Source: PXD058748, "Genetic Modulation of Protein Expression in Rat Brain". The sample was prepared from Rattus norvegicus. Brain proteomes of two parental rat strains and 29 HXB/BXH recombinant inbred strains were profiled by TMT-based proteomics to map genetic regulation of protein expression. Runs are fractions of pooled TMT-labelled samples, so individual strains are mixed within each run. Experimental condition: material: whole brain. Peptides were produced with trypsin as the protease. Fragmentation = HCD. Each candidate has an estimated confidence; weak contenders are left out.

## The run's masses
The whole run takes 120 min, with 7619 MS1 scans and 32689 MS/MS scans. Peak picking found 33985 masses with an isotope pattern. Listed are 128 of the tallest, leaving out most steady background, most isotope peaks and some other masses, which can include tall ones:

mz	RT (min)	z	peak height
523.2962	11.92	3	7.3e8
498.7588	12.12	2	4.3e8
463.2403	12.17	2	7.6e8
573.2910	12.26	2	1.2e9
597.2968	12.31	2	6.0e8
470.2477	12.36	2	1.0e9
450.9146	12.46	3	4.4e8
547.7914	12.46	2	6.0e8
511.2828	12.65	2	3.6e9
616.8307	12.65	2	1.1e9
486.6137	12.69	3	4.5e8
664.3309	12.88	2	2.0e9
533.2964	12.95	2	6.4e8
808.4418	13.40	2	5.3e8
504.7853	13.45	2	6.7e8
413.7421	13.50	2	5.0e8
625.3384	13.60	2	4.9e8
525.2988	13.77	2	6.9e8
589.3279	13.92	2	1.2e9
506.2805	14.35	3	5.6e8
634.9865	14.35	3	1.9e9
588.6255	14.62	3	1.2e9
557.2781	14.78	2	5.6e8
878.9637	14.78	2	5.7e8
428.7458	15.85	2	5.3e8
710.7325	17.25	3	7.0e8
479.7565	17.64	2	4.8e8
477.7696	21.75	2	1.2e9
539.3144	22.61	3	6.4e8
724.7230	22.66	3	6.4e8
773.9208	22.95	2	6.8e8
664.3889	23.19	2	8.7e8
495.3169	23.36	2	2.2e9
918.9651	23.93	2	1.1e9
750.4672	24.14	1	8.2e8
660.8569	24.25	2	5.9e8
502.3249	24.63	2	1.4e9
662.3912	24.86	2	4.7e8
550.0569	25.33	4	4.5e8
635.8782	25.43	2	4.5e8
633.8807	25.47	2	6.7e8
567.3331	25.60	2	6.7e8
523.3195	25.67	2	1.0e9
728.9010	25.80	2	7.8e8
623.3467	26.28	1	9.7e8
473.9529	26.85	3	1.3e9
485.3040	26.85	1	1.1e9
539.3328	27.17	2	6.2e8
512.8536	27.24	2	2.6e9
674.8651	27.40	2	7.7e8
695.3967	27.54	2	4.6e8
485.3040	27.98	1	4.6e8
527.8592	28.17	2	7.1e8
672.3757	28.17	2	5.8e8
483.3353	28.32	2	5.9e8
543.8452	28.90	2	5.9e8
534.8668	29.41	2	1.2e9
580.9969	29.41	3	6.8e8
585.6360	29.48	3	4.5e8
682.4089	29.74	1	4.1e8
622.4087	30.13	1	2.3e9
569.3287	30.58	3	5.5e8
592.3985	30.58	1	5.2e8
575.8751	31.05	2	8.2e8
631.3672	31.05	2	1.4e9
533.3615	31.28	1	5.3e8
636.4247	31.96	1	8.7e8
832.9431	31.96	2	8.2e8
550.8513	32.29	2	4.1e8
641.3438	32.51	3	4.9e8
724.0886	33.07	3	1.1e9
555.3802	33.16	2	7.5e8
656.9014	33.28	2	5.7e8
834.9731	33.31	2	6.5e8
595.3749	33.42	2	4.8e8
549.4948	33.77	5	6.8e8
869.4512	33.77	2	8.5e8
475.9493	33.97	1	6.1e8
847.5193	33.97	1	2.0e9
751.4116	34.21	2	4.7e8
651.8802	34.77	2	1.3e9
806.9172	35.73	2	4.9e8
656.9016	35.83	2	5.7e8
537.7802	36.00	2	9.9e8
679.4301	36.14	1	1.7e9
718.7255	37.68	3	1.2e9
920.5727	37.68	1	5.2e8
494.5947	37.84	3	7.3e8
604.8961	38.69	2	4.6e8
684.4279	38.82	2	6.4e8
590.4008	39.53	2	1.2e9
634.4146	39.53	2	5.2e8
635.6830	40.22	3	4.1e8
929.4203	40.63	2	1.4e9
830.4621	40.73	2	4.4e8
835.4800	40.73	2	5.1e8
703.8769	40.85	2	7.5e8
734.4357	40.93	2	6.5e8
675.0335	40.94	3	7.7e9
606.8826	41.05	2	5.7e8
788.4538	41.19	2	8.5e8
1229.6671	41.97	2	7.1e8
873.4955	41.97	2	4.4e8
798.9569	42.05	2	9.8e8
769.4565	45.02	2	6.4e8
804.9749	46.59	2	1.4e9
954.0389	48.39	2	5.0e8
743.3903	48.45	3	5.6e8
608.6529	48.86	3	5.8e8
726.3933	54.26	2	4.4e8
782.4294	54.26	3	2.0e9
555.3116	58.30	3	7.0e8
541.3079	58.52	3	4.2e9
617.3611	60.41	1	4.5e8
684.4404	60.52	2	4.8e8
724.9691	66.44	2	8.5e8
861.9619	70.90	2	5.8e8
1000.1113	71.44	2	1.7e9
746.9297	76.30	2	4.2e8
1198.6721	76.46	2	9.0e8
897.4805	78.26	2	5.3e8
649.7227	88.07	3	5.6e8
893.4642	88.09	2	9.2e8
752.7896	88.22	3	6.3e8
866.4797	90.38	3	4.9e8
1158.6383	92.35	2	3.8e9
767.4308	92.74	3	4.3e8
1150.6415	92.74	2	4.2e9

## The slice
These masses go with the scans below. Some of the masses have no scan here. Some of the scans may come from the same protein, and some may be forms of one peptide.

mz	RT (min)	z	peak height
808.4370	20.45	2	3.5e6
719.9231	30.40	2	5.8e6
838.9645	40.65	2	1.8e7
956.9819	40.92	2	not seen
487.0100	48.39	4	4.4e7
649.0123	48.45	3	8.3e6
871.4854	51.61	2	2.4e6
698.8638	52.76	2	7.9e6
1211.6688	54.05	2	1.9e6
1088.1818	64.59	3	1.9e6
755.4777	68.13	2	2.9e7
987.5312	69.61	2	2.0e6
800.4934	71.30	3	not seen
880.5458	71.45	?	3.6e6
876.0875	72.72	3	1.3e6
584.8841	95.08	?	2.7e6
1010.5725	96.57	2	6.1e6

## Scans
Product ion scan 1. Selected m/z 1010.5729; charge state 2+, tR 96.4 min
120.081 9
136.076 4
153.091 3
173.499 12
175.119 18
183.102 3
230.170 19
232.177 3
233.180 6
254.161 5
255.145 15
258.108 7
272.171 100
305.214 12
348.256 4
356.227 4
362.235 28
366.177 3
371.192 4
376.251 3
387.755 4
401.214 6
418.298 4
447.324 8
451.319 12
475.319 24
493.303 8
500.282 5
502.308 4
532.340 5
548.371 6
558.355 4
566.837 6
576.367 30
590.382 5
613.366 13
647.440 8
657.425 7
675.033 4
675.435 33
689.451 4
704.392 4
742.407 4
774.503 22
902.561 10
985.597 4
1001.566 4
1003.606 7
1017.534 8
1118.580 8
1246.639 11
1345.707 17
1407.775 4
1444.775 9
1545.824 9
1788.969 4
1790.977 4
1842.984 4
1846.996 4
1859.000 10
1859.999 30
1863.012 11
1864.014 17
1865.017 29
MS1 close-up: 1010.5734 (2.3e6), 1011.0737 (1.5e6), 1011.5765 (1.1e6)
Suggested sequence: [TMTpro]-GLTVVQTFQELVEPR (0.99)
Peak assignments:
ion	m/z
immonium F	120.081
y1	175.119
y2-H2O	254.161
y2-NH3	255.145
int(QE)	258.108
y2	272.171
cleaved tag	305.214
b1	362.235
int(QEL)	371.192
y3	401.214
a2	447.324
b2	475.319
y4	500.282
a3	548.371
b3-H2O	558.355
b3	576.367
y5	613.366
a4	647.440
b4-H2O	657.425
b4	675.435
y6	742.407
b5	774.503
b6	902.561
b7-H2O	985.597
parent-H2O++	1001.566
b7	1003.606
y8	1017.534
y9	1118.580
y10	1246.639
y11	1345.707
b10	1407.775
y12	1444.775
y13	1545.824

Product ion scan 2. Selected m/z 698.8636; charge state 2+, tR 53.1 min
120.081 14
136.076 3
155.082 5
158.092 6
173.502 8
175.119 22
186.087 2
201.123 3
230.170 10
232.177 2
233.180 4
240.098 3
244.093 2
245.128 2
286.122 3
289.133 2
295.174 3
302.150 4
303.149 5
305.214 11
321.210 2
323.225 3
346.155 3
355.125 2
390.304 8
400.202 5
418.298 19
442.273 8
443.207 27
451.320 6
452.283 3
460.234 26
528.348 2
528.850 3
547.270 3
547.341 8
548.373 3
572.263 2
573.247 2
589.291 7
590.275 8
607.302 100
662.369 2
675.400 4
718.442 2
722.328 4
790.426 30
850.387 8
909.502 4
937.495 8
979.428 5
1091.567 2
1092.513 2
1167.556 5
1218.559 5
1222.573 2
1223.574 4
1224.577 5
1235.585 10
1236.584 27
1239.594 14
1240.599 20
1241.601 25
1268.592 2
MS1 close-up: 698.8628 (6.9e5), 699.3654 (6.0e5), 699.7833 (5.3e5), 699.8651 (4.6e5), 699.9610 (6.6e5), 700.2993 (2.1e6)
Suggested sequence: [TMTpro]-LEQDM[Oxidation]ERR (0.50)
Peak assignments:
ion	m/z
y1-NH3	158.092
y1	175.119
int(QD)	244.093
cleaved tag	305.214
a1	390.304
b1	418.298
b2	547.341
y4-H2O	589.291
y4-NH3	590.275
y4	607.302
b3	675.400
y5	722.328
b4	790.426
y6	850.387
y7	979.428

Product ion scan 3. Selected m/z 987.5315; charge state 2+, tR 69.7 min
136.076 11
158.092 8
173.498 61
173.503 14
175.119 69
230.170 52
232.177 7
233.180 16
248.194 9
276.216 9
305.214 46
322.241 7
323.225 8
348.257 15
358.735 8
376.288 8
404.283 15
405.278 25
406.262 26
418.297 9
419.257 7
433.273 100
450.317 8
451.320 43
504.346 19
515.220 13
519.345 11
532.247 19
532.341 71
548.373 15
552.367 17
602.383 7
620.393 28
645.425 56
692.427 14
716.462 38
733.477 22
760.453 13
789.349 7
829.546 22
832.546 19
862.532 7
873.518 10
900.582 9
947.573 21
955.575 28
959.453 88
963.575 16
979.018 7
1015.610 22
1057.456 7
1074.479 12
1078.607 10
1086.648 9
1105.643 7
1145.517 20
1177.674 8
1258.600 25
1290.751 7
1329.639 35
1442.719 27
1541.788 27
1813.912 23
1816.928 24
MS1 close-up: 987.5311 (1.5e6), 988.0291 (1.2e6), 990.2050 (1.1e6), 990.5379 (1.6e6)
Suggested sequence: [TMTpro]-QVIALADAVQENQDR (0.99)
Peak assignments:
ion	m/z
y1-NH3	158.092
y1	175.119
cleaved tag	305.214
a1	405.278
b1	433.273
a2	504.346
y4-NH3	515.220
y4	532.247
b2	532.341
b3	645.425
b4	716.462
y6	789.349
b5	829.546
b6	900.582
y8	959.453
parent-NH3++	979.018
b7	1015.610
y9-NH3	1057.456
y9	1074.479
b8	1086.648
y10	1145.517
y11	1258.600
y12	1329.639
y13	1442.719
y14	1541.788

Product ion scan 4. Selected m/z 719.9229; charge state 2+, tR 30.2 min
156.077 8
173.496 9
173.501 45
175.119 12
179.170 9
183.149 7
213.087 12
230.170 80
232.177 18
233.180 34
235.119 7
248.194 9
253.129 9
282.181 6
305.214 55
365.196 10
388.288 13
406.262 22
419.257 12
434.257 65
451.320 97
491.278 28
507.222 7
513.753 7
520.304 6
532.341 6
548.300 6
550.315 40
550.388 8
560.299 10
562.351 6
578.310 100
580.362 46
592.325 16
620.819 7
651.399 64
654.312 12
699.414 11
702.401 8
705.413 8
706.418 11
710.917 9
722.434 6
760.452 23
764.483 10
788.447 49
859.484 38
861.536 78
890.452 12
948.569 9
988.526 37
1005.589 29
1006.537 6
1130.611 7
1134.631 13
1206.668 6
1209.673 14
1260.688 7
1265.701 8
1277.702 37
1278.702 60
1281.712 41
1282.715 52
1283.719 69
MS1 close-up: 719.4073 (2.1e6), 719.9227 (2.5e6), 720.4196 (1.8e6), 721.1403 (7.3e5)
Suggested sequence: [TMTpro]-EGSPLAEK[TMTpro] (0.99)
Peak assignments:
ion	m/z
int(PLA)	282.181
cleaved tag	305.214
a1	406.262
b1	434.257
y1	451.320
b2	491.278
a3	550.315
b3-H2O	560.299
y2-H2O	562.351
b3	578.310
y2	580.362
y3	651.399
parent-H2O++	710.917
a5	760.452
y4	764.483
b5	788.447
b6	859.484
y5	861.536
y6	948.569
b7	988.526
y7	1005.589

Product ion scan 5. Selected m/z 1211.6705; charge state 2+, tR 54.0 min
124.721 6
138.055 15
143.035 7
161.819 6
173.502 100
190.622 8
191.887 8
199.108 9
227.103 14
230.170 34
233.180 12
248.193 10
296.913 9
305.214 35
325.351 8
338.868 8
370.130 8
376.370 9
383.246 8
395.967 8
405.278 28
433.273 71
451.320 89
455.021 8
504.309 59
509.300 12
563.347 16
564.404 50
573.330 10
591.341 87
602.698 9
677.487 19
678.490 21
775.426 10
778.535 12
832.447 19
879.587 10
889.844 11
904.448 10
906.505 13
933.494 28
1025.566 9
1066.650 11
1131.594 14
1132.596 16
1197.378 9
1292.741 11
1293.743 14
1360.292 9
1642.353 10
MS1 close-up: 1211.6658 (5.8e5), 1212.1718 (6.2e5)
Suggested sequence: [TMTpro]-QASPSGTPTPEADTTLLK[TMTpro] (0.99)
Peak assignments:
ion	m/z
int(TP)	199.108
int(PE)	227.103
cleaved tag	305.214
a1	405.278
b1	433.273
y1	451.320
b2	504.309
a3	563.347
y2	564.404
b3-H2O	573.330
b3	591.341
y3	677.487
b5	775.426
y4	778.535
b6	832.447
y5	879.587
b7	933.494
b9	1131.594
b9 iso1	1132.596

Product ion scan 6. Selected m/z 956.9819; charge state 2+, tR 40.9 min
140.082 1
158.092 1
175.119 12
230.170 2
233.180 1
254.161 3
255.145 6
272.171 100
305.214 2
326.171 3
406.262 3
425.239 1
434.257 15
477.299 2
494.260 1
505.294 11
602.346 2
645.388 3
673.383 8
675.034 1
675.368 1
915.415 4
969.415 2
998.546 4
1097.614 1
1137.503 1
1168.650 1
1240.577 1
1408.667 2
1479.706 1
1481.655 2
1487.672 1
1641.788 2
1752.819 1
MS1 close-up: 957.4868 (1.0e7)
Suggested sequence: [TMTpro]-EAPAPLDVAGGEDDPR (0.99)
Peak assignments:
ion	m/z
y1-NH3	158.092
y1	175.119
y2-H2O	254.161
y2-NH3	255.145
y2	272.171
cleaved tag	305.214
int(PLD)	326.171
a1	406.262
int(PLDV)	425.239
b1	434.257
a2	477.299
int(PAPLD)	494.260
b2	505.294
b3	602.346
a4	645.388
b4	673.383
y9	915.415
b7	998.546
b8	1097.614
b9	1168.650
y12	1240.577
y14	1408.667
y15	1479.706
b14	1641.788

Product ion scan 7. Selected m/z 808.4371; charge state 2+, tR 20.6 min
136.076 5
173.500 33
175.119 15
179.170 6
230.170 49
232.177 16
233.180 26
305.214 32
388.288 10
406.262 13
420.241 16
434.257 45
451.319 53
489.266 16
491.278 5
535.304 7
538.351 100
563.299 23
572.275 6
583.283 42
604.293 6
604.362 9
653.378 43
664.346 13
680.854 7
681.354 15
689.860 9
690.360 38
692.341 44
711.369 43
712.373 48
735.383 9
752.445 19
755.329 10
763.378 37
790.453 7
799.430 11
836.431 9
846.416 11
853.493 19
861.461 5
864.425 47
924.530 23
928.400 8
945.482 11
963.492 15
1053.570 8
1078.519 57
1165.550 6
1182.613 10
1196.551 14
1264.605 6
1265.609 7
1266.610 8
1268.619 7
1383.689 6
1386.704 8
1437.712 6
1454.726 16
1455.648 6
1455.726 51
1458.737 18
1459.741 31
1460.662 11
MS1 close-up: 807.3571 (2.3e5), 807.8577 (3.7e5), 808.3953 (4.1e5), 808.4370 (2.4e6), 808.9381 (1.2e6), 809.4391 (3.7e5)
Suggested sequence: [TMTpro]-EEEATVDSK[TMTpro] (0.99)
Peak assignments:
ion	m/z
cleaved tag	305.214
a1	406.262
b1	434.257
y1	451.319
a2	535.304
y2	538.351
b2	563.299
y3	653.378
a3	664.346
b3	692.341
a4	735.383
y4	752.445
b4	763.378
parent-H2O++	799.430
a5	836.431
b5-H2O	846.416
y5	853.493
b5	864.425
y6	924.530
b6-H2O	945.482
b6	963.492
y7	1053.570
b7	1078.519
b8	1165.550
y8	1182.613

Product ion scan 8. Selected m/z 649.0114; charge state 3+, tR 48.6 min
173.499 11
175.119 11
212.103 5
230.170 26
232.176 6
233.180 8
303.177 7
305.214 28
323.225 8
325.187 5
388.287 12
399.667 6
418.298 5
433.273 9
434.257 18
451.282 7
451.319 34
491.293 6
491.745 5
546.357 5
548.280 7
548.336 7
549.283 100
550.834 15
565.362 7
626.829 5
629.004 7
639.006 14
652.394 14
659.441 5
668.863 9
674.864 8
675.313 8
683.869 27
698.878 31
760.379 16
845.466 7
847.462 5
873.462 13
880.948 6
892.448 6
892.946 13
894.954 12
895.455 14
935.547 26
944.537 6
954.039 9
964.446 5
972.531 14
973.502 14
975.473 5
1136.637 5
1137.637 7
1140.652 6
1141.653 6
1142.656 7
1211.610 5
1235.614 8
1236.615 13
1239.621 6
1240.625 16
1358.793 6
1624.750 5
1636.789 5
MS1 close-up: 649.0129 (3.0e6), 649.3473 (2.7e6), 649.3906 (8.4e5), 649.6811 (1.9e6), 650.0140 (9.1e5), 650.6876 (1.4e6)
Suggested sequence: [TMTpro]-QLLSSHNTDLDELR (0.90)
Peak assignments:
ion	m/z
y1	175.119
cleaved tag	305.214
b1	433.273
b2	546.357
b3	659.441
b10-NH3++	698.878
y6	760.379
y8	975.473

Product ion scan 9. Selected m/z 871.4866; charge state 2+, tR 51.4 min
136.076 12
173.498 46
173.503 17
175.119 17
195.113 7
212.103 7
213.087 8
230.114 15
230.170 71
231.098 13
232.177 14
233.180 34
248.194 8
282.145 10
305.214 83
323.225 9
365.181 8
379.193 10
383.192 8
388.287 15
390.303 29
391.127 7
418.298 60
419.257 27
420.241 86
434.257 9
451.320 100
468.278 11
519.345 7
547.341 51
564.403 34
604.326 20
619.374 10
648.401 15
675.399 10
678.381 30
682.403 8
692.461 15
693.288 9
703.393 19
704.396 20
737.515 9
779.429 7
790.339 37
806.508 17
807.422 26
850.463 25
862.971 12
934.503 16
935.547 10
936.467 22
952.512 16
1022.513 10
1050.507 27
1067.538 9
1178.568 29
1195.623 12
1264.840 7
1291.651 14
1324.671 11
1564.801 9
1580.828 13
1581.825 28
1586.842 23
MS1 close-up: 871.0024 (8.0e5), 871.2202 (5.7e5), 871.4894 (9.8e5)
Suggested sequence: [TMTpro]-LEMEENQLK[TMTpro] (0.99)
Peak assignments:
ion	m/z
cleaved tag	305.214
a1	390.303
b1	418.298
y1	451.320
y5++	468.278
a2	519.345
b2	547.341
y2	564.403
b3	678.381
y3	692.461
a4	779.429
y4	806.508
b4	807.422
parent-NH3++	862.971
y5	935.547
b5	936.467
a6	1022.513
b6	1050.507
b7	1178.568
y7	1195.623
b8	1291.651
y8	1324.671

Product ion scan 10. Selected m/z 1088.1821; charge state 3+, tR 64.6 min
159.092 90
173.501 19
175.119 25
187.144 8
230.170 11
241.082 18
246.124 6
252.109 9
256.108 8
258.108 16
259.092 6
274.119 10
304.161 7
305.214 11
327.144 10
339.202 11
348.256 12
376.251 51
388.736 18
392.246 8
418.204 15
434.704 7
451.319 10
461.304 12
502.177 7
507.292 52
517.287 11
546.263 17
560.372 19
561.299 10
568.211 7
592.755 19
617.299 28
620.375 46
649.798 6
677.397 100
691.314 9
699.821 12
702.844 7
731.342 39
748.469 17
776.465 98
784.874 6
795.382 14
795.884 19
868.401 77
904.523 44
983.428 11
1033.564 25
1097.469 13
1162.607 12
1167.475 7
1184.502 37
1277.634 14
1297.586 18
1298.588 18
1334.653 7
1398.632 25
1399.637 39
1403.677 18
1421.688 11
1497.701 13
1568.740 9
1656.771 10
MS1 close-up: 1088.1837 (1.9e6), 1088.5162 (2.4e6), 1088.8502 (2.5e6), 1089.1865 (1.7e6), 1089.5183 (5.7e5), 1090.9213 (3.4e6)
Suggested sequence: [TMTpro]-AMLGVQEEDGSWSAVTLSNDHNAQNER (0.99)
Peak assignments:
ion	m/z
immonium W	159.092
y1	175.119
int(EE-H2O)	241.082
int(SW-CO)	246.124
int(HN)	252.109
int(SW-H2O)	256.108
int(QE)	258.108
int(EE)	259.092
int(SW)	274.119
y2	304.161
cleaved tag	305.214
a1	348.256
b1	376.251
y3	418.204
y7++	434.704
int(QEED)	502.177
b2	507.292
y4	546.263
y10++	592.755
y5	617.299
b3	620.375
b4	677.397
y12-NH3++	691.314
y12++	699.821
y6	731.342
a5	748.469
b5	776.465
y14++	784.874
y7	868.401
b6	904.523
y8	983.428
b7	1033.564
y9	1097.469
b8	1162.607
y10-NH3	1167.475
y10	1184.502
b9	1277.634
y11	1297.586
y11 iso1	1298.588
b10	1334.653
y12	1398.632
y12 iso1	1399.637
b11-H2O	1403.677
b11	1421.688
y13	1497.701
y14	1568.740

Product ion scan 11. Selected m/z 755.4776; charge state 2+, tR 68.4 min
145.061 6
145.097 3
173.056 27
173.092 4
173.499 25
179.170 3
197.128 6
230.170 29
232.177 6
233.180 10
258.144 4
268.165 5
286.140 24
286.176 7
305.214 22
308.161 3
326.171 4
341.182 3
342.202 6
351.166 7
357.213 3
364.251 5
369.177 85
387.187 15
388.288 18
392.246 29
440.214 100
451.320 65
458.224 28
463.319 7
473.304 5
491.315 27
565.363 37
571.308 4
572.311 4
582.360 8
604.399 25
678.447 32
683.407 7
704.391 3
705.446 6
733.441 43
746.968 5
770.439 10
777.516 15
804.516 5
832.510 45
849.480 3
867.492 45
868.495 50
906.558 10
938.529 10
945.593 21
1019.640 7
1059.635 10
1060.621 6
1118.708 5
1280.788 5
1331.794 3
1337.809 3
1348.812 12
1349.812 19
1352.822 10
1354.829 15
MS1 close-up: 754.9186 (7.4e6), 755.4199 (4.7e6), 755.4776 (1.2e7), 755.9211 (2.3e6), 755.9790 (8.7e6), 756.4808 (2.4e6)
Suggested sequence: [TMTpro]-SVLEVINK[TMTpro] (0.99)
Peak assignments:
ion	m/z
cleaved tag	305.214
int(VLE)	342.202
a1	364.251
b1	392.246
y1	451.320
a2	463.319
b2-H2O	473.304
b2	491.315
y2	565.363
b3	604.399
y3	678.447
a4	705.446
b4	733.441
parent-NH3++	746.968
y4	777.516
a5	804.516
b5	832.510
y5	906.558
b6	945.593
y6	1019.640
b7	1059.635
y7	1118.708

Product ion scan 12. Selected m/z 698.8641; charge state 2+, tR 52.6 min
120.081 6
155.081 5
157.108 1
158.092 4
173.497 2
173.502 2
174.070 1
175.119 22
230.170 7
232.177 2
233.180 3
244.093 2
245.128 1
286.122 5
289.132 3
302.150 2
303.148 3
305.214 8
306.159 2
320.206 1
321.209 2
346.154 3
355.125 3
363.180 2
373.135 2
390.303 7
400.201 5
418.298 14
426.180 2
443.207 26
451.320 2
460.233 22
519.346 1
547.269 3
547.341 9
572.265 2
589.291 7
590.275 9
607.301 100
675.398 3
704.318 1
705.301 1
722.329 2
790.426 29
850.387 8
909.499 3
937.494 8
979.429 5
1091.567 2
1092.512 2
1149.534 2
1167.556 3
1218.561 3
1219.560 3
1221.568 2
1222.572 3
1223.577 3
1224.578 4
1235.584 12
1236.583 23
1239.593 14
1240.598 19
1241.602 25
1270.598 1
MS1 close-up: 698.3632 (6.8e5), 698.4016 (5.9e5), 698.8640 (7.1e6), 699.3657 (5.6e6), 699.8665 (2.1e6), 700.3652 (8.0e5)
Suggested sequence: [TMTpro]-LEQDM[Oxidation]ERR (0.50)
Peak assignments:
ion	m/z
y1-H2O	157.108
y1-NH3	158.092
y1	175.119
int(QD)	244.093
cleaved tag	305.214
int(EQD-H2O)	355.125
int(EQD)	373.135
a1	390.303
b1	418.298
a2	519.346
b2	547.341
y4-H2O	589.291
y4-NH3	590.275
y4	607.301
b3	675.398
y5-H2O	704.318
y5-NH3	705.301
y5	722.329
b4	790.426
y6	850.387
y7	979.429

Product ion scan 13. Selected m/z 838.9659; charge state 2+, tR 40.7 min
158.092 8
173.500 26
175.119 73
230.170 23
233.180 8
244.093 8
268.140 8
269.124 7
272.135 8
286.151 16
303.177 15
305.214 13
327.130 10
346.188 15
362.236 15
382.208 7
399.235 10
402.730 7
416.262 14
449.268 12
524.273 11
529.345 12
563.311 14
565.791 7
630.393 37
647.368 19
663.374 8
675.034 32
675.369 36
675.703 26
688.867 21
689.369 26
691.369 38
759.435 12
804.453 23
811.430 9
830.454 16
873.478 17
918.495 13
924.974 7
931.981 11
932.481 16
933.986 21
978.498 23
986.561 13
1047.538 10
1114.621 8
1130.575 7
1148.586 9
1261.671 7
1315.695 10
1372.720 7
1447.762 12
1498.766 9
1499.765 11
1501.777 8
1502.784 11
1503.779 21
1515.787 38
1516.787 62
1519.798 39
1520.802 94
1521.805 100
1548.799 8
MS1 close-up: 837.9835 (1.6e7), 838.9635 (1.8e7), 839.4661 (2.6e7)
Suggested sequence: [TMTpro]-GSNQLNETLLQR (0.99)
Peak assignments:
ion	m/z
y1-NH3	158.092
y1	175.119
y2-NH3	286.151
y2	303.177
cleaved tag	305.214
b1	362.236
y3-NH3	399.235
y3	416.262
b2	449.268
y4	529.345
b3	563.311
y5	630.393
a4	663.374
b4	691.369
y6	759.435
b5	804.453
parent-NH3++	830.454
y7	873.478
b6	918.495
y8	986.561
b7	1047.538
y9	1114.621
b8-H2O	1130.575
b8	1148.586
b9	1261.671
y11	1315.695

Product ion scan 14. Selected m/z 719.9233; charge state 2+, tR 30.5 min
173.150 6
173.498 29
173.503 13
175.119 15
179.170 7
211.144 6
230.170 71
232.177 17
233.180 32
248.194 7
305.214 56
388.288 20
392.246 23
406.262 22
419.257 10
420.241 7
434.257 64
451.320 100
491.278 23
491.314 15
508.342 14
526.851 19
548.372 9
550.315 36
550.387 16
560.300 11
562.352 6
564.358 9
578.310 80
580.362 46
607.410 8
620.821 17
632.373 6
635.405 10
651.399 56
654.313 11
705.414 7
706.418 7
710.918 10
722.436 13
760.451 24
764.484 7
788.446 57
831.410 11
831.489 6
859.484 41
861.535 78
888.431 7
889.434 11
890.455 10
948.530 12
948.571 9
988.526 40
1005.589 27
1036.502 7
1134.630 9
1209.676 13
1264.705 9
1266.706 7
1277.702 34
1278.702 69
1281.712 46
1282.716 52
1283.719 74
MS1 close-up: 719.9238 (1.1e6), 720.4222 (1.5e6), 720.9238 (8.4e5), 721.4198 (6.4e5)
Same precursor as scan 4 and at about the same time. The peaks in common include that scan's b7, y1, y2, y3, y4, y5, y6 and y7.
Suggested sequence: [TMTpro]-EGSPLAEK[TMTpro] (0.99)
Peak assignments:
ion	m/z
int(PL)	211.144
cleaved tag	305.214
a1	406.262
b1	434.257
y1	451.320
b2	491.278
a3	550.315
b3-H2O	560.300
y2-H2O	562.352
b3	578.310
y2	580.362
y3	651.399
parent-H2O++	710.918
a5	760.451
y4	764.484
b5	788.446
a6	831.489
b6	859.484
y5	861.535
y6	948.571
b7	988.526
y7	1005.589

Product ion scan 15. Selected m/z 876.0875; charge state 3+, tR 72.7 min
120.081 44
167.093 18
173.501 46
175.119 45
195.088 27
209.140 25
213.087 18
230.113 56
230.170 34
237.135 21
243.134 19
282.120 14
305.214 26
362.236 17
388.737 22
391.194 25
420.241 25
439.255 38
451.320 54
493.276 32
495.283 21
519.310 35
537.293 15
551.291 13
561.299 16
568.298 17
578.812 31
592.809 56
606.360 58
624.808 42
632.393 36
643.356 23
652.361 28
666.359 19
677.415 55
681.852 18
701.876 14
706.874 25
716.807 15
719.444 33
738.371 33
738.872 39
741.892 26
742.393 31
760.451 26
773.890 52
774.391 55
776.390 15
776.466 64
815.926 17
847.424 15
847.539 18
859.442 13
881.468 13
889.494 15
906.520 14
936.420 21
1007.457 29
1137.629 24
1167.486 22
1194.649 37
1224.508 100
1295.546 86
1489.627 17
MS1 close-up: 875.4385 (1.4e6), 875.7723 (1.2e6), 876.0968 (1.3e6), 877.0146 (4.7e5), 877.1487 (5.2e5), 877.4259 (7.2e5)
Suggested sequence: [TMTpro]-GMLLGVFDGHAGC[Carbamidomethyl]AC[Carbamidomethyl]SQAVSER (0.99)
Peak assignments:
ion	m/z
immonium F	120.081
y1	175.119
cleaved tag	305.214
b1	362.236
y3	391.194
b2	493.276
y5	561.299
b3	606.360
b10++	666.359
b11++	701.876
y13++	716.807
b4	719.444
y7	776.390
b5	776.466
y8	936.420
y9	1007.457
b8	1137.629
y10	1167.486
b9	1194.649
y11	1224.508
y12	1295.546
y14	1489.627

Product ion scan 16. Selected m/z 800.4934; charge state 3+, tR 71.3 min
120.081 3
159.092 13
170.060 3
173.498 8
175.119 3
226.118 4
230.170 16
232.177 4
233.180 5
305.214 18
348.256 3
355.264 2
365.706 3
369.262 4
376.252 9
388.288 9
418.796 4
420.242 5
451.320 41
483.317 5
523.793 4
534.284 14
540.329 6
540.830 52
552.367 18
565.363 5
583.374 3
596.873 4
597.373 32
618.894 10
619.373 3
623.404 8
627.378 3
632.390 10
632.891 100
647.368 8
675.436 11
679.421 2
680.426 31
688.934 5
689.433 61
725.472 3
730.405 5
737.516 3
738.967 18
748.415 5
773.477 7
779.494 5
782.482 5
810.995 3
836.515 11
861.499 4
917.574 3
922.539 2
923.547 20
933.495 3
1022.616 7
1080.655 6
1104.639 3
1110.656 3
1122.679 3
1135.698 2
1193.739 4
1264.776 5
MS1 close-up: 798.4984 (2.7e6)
Suggested sequence: [TMTpro]-K[TMTpro]VEDLALVSGVGATK[TMTpro] (0.99)
Peak assignments:
ion	m/z
cleaved tag	305.214
b1++	369.262
b2++	418.796
y1	451.320
b3++	483.317
b4++	540.830
y2	552.367
b5++	597.373
y3	623.404
b6++	632.891
y4	680.426
b7++	689.433
b1	737.516
b8++	738.967
b9-H2O++	773.477
y5	779.494
b9++	782.482
b10++	810.995
y6	836.515
y7	923.547
y8	1022.616
b4	1080.655
y9	1135.698
b5	1193.739
b6	1264.776

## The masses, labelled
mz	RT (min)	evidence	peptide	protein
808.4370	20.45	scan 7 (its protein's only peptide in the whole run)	[TMTpro]-EEEATVDSK[TMTpro]	Col18a1 (rests on one peptide)
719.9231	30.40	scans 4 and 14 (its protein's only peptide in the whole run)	[TMTpro]-EGSPLAEK[TMTpro]	Ttll1 (rests on one peptide)
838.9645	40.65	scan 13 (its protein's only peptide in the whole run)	[TMTpro]-GSNQLNETLLQR	Ddc (rests on one peptide)
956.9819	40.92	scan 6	[TMTpro]-EAPAPLDVAGGEDDPR	Plcl1
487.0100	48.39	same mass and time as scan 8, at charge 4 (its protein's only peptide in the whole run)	[TMTpro]-QLLSSHNTDLDELR	Tbc1d22b (rests on one peptide)
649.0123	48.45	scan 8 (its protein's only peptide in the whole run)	[TMTpro]-QLLSSHNTDLDELR	Tbc1d22b (rests on one peptide)
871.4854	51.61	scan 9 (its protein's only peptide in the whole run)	[TMTpro]-LEMEENQLK[TMTpro]	Jakmip1 (rests on one peptide)
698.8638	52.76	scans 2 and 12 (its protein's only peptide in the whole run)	[TMTpro]-LEQDM[Oxidation]ERR (uncertain)	Zc3h15, if the peptide is right (rests on one peptide)
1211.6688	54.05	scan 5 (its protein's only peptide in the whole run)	[TMTpro]-QASPSGTPTPEADTTLLK[TMTpro]	Rem2 (rests on one peptide)
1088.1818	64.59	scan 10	[TMTpro]-AMLGVQEEDGSWSAVTLSNDHNAQNER	Pdp1
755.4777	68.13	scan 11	[TMTpro]-SVLEVINK[TMTpro]	Plcl1
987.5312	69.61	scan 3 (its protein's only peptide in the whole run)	[TMTpro]-QVIALADAVQENQDR	Bbs9 (rests on one peptide)
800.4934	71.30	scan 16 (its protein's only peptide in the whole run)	[TMTpro]-K[TMTpro]VEDLALVSGVGATK[TMTpro]	Eepd1 (rests on one peptide)
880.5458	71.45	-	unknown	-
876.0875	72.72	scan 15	[TMTpro]-GMLLGVFDGHAGC[Carbamidomethyl]AC[Carbamidomethyl]SQAVSER	Pdp1
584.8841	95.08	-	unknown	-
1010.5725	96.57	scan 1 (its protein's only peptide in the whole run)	[TMTpro]-GLTVVQTFQELVEPR	Fdps (rests on one peptide)

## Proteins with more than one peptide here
- Scans 6 and 11: 2 peptides of Inactive phospholipase C-like protein 1 (Plcl1, Q62688). These scans cover residues 9-24 and 471-478 of its 1096 residues.
- Scans 10 and 15: 2 peptides of [Pyruvate dehydrogenase [acetyl-transferring]]-phosphatase 1, mitochondrial (Pdp1, O88483). These scans cover residues 137-158 and 294-320 of its 538 residues.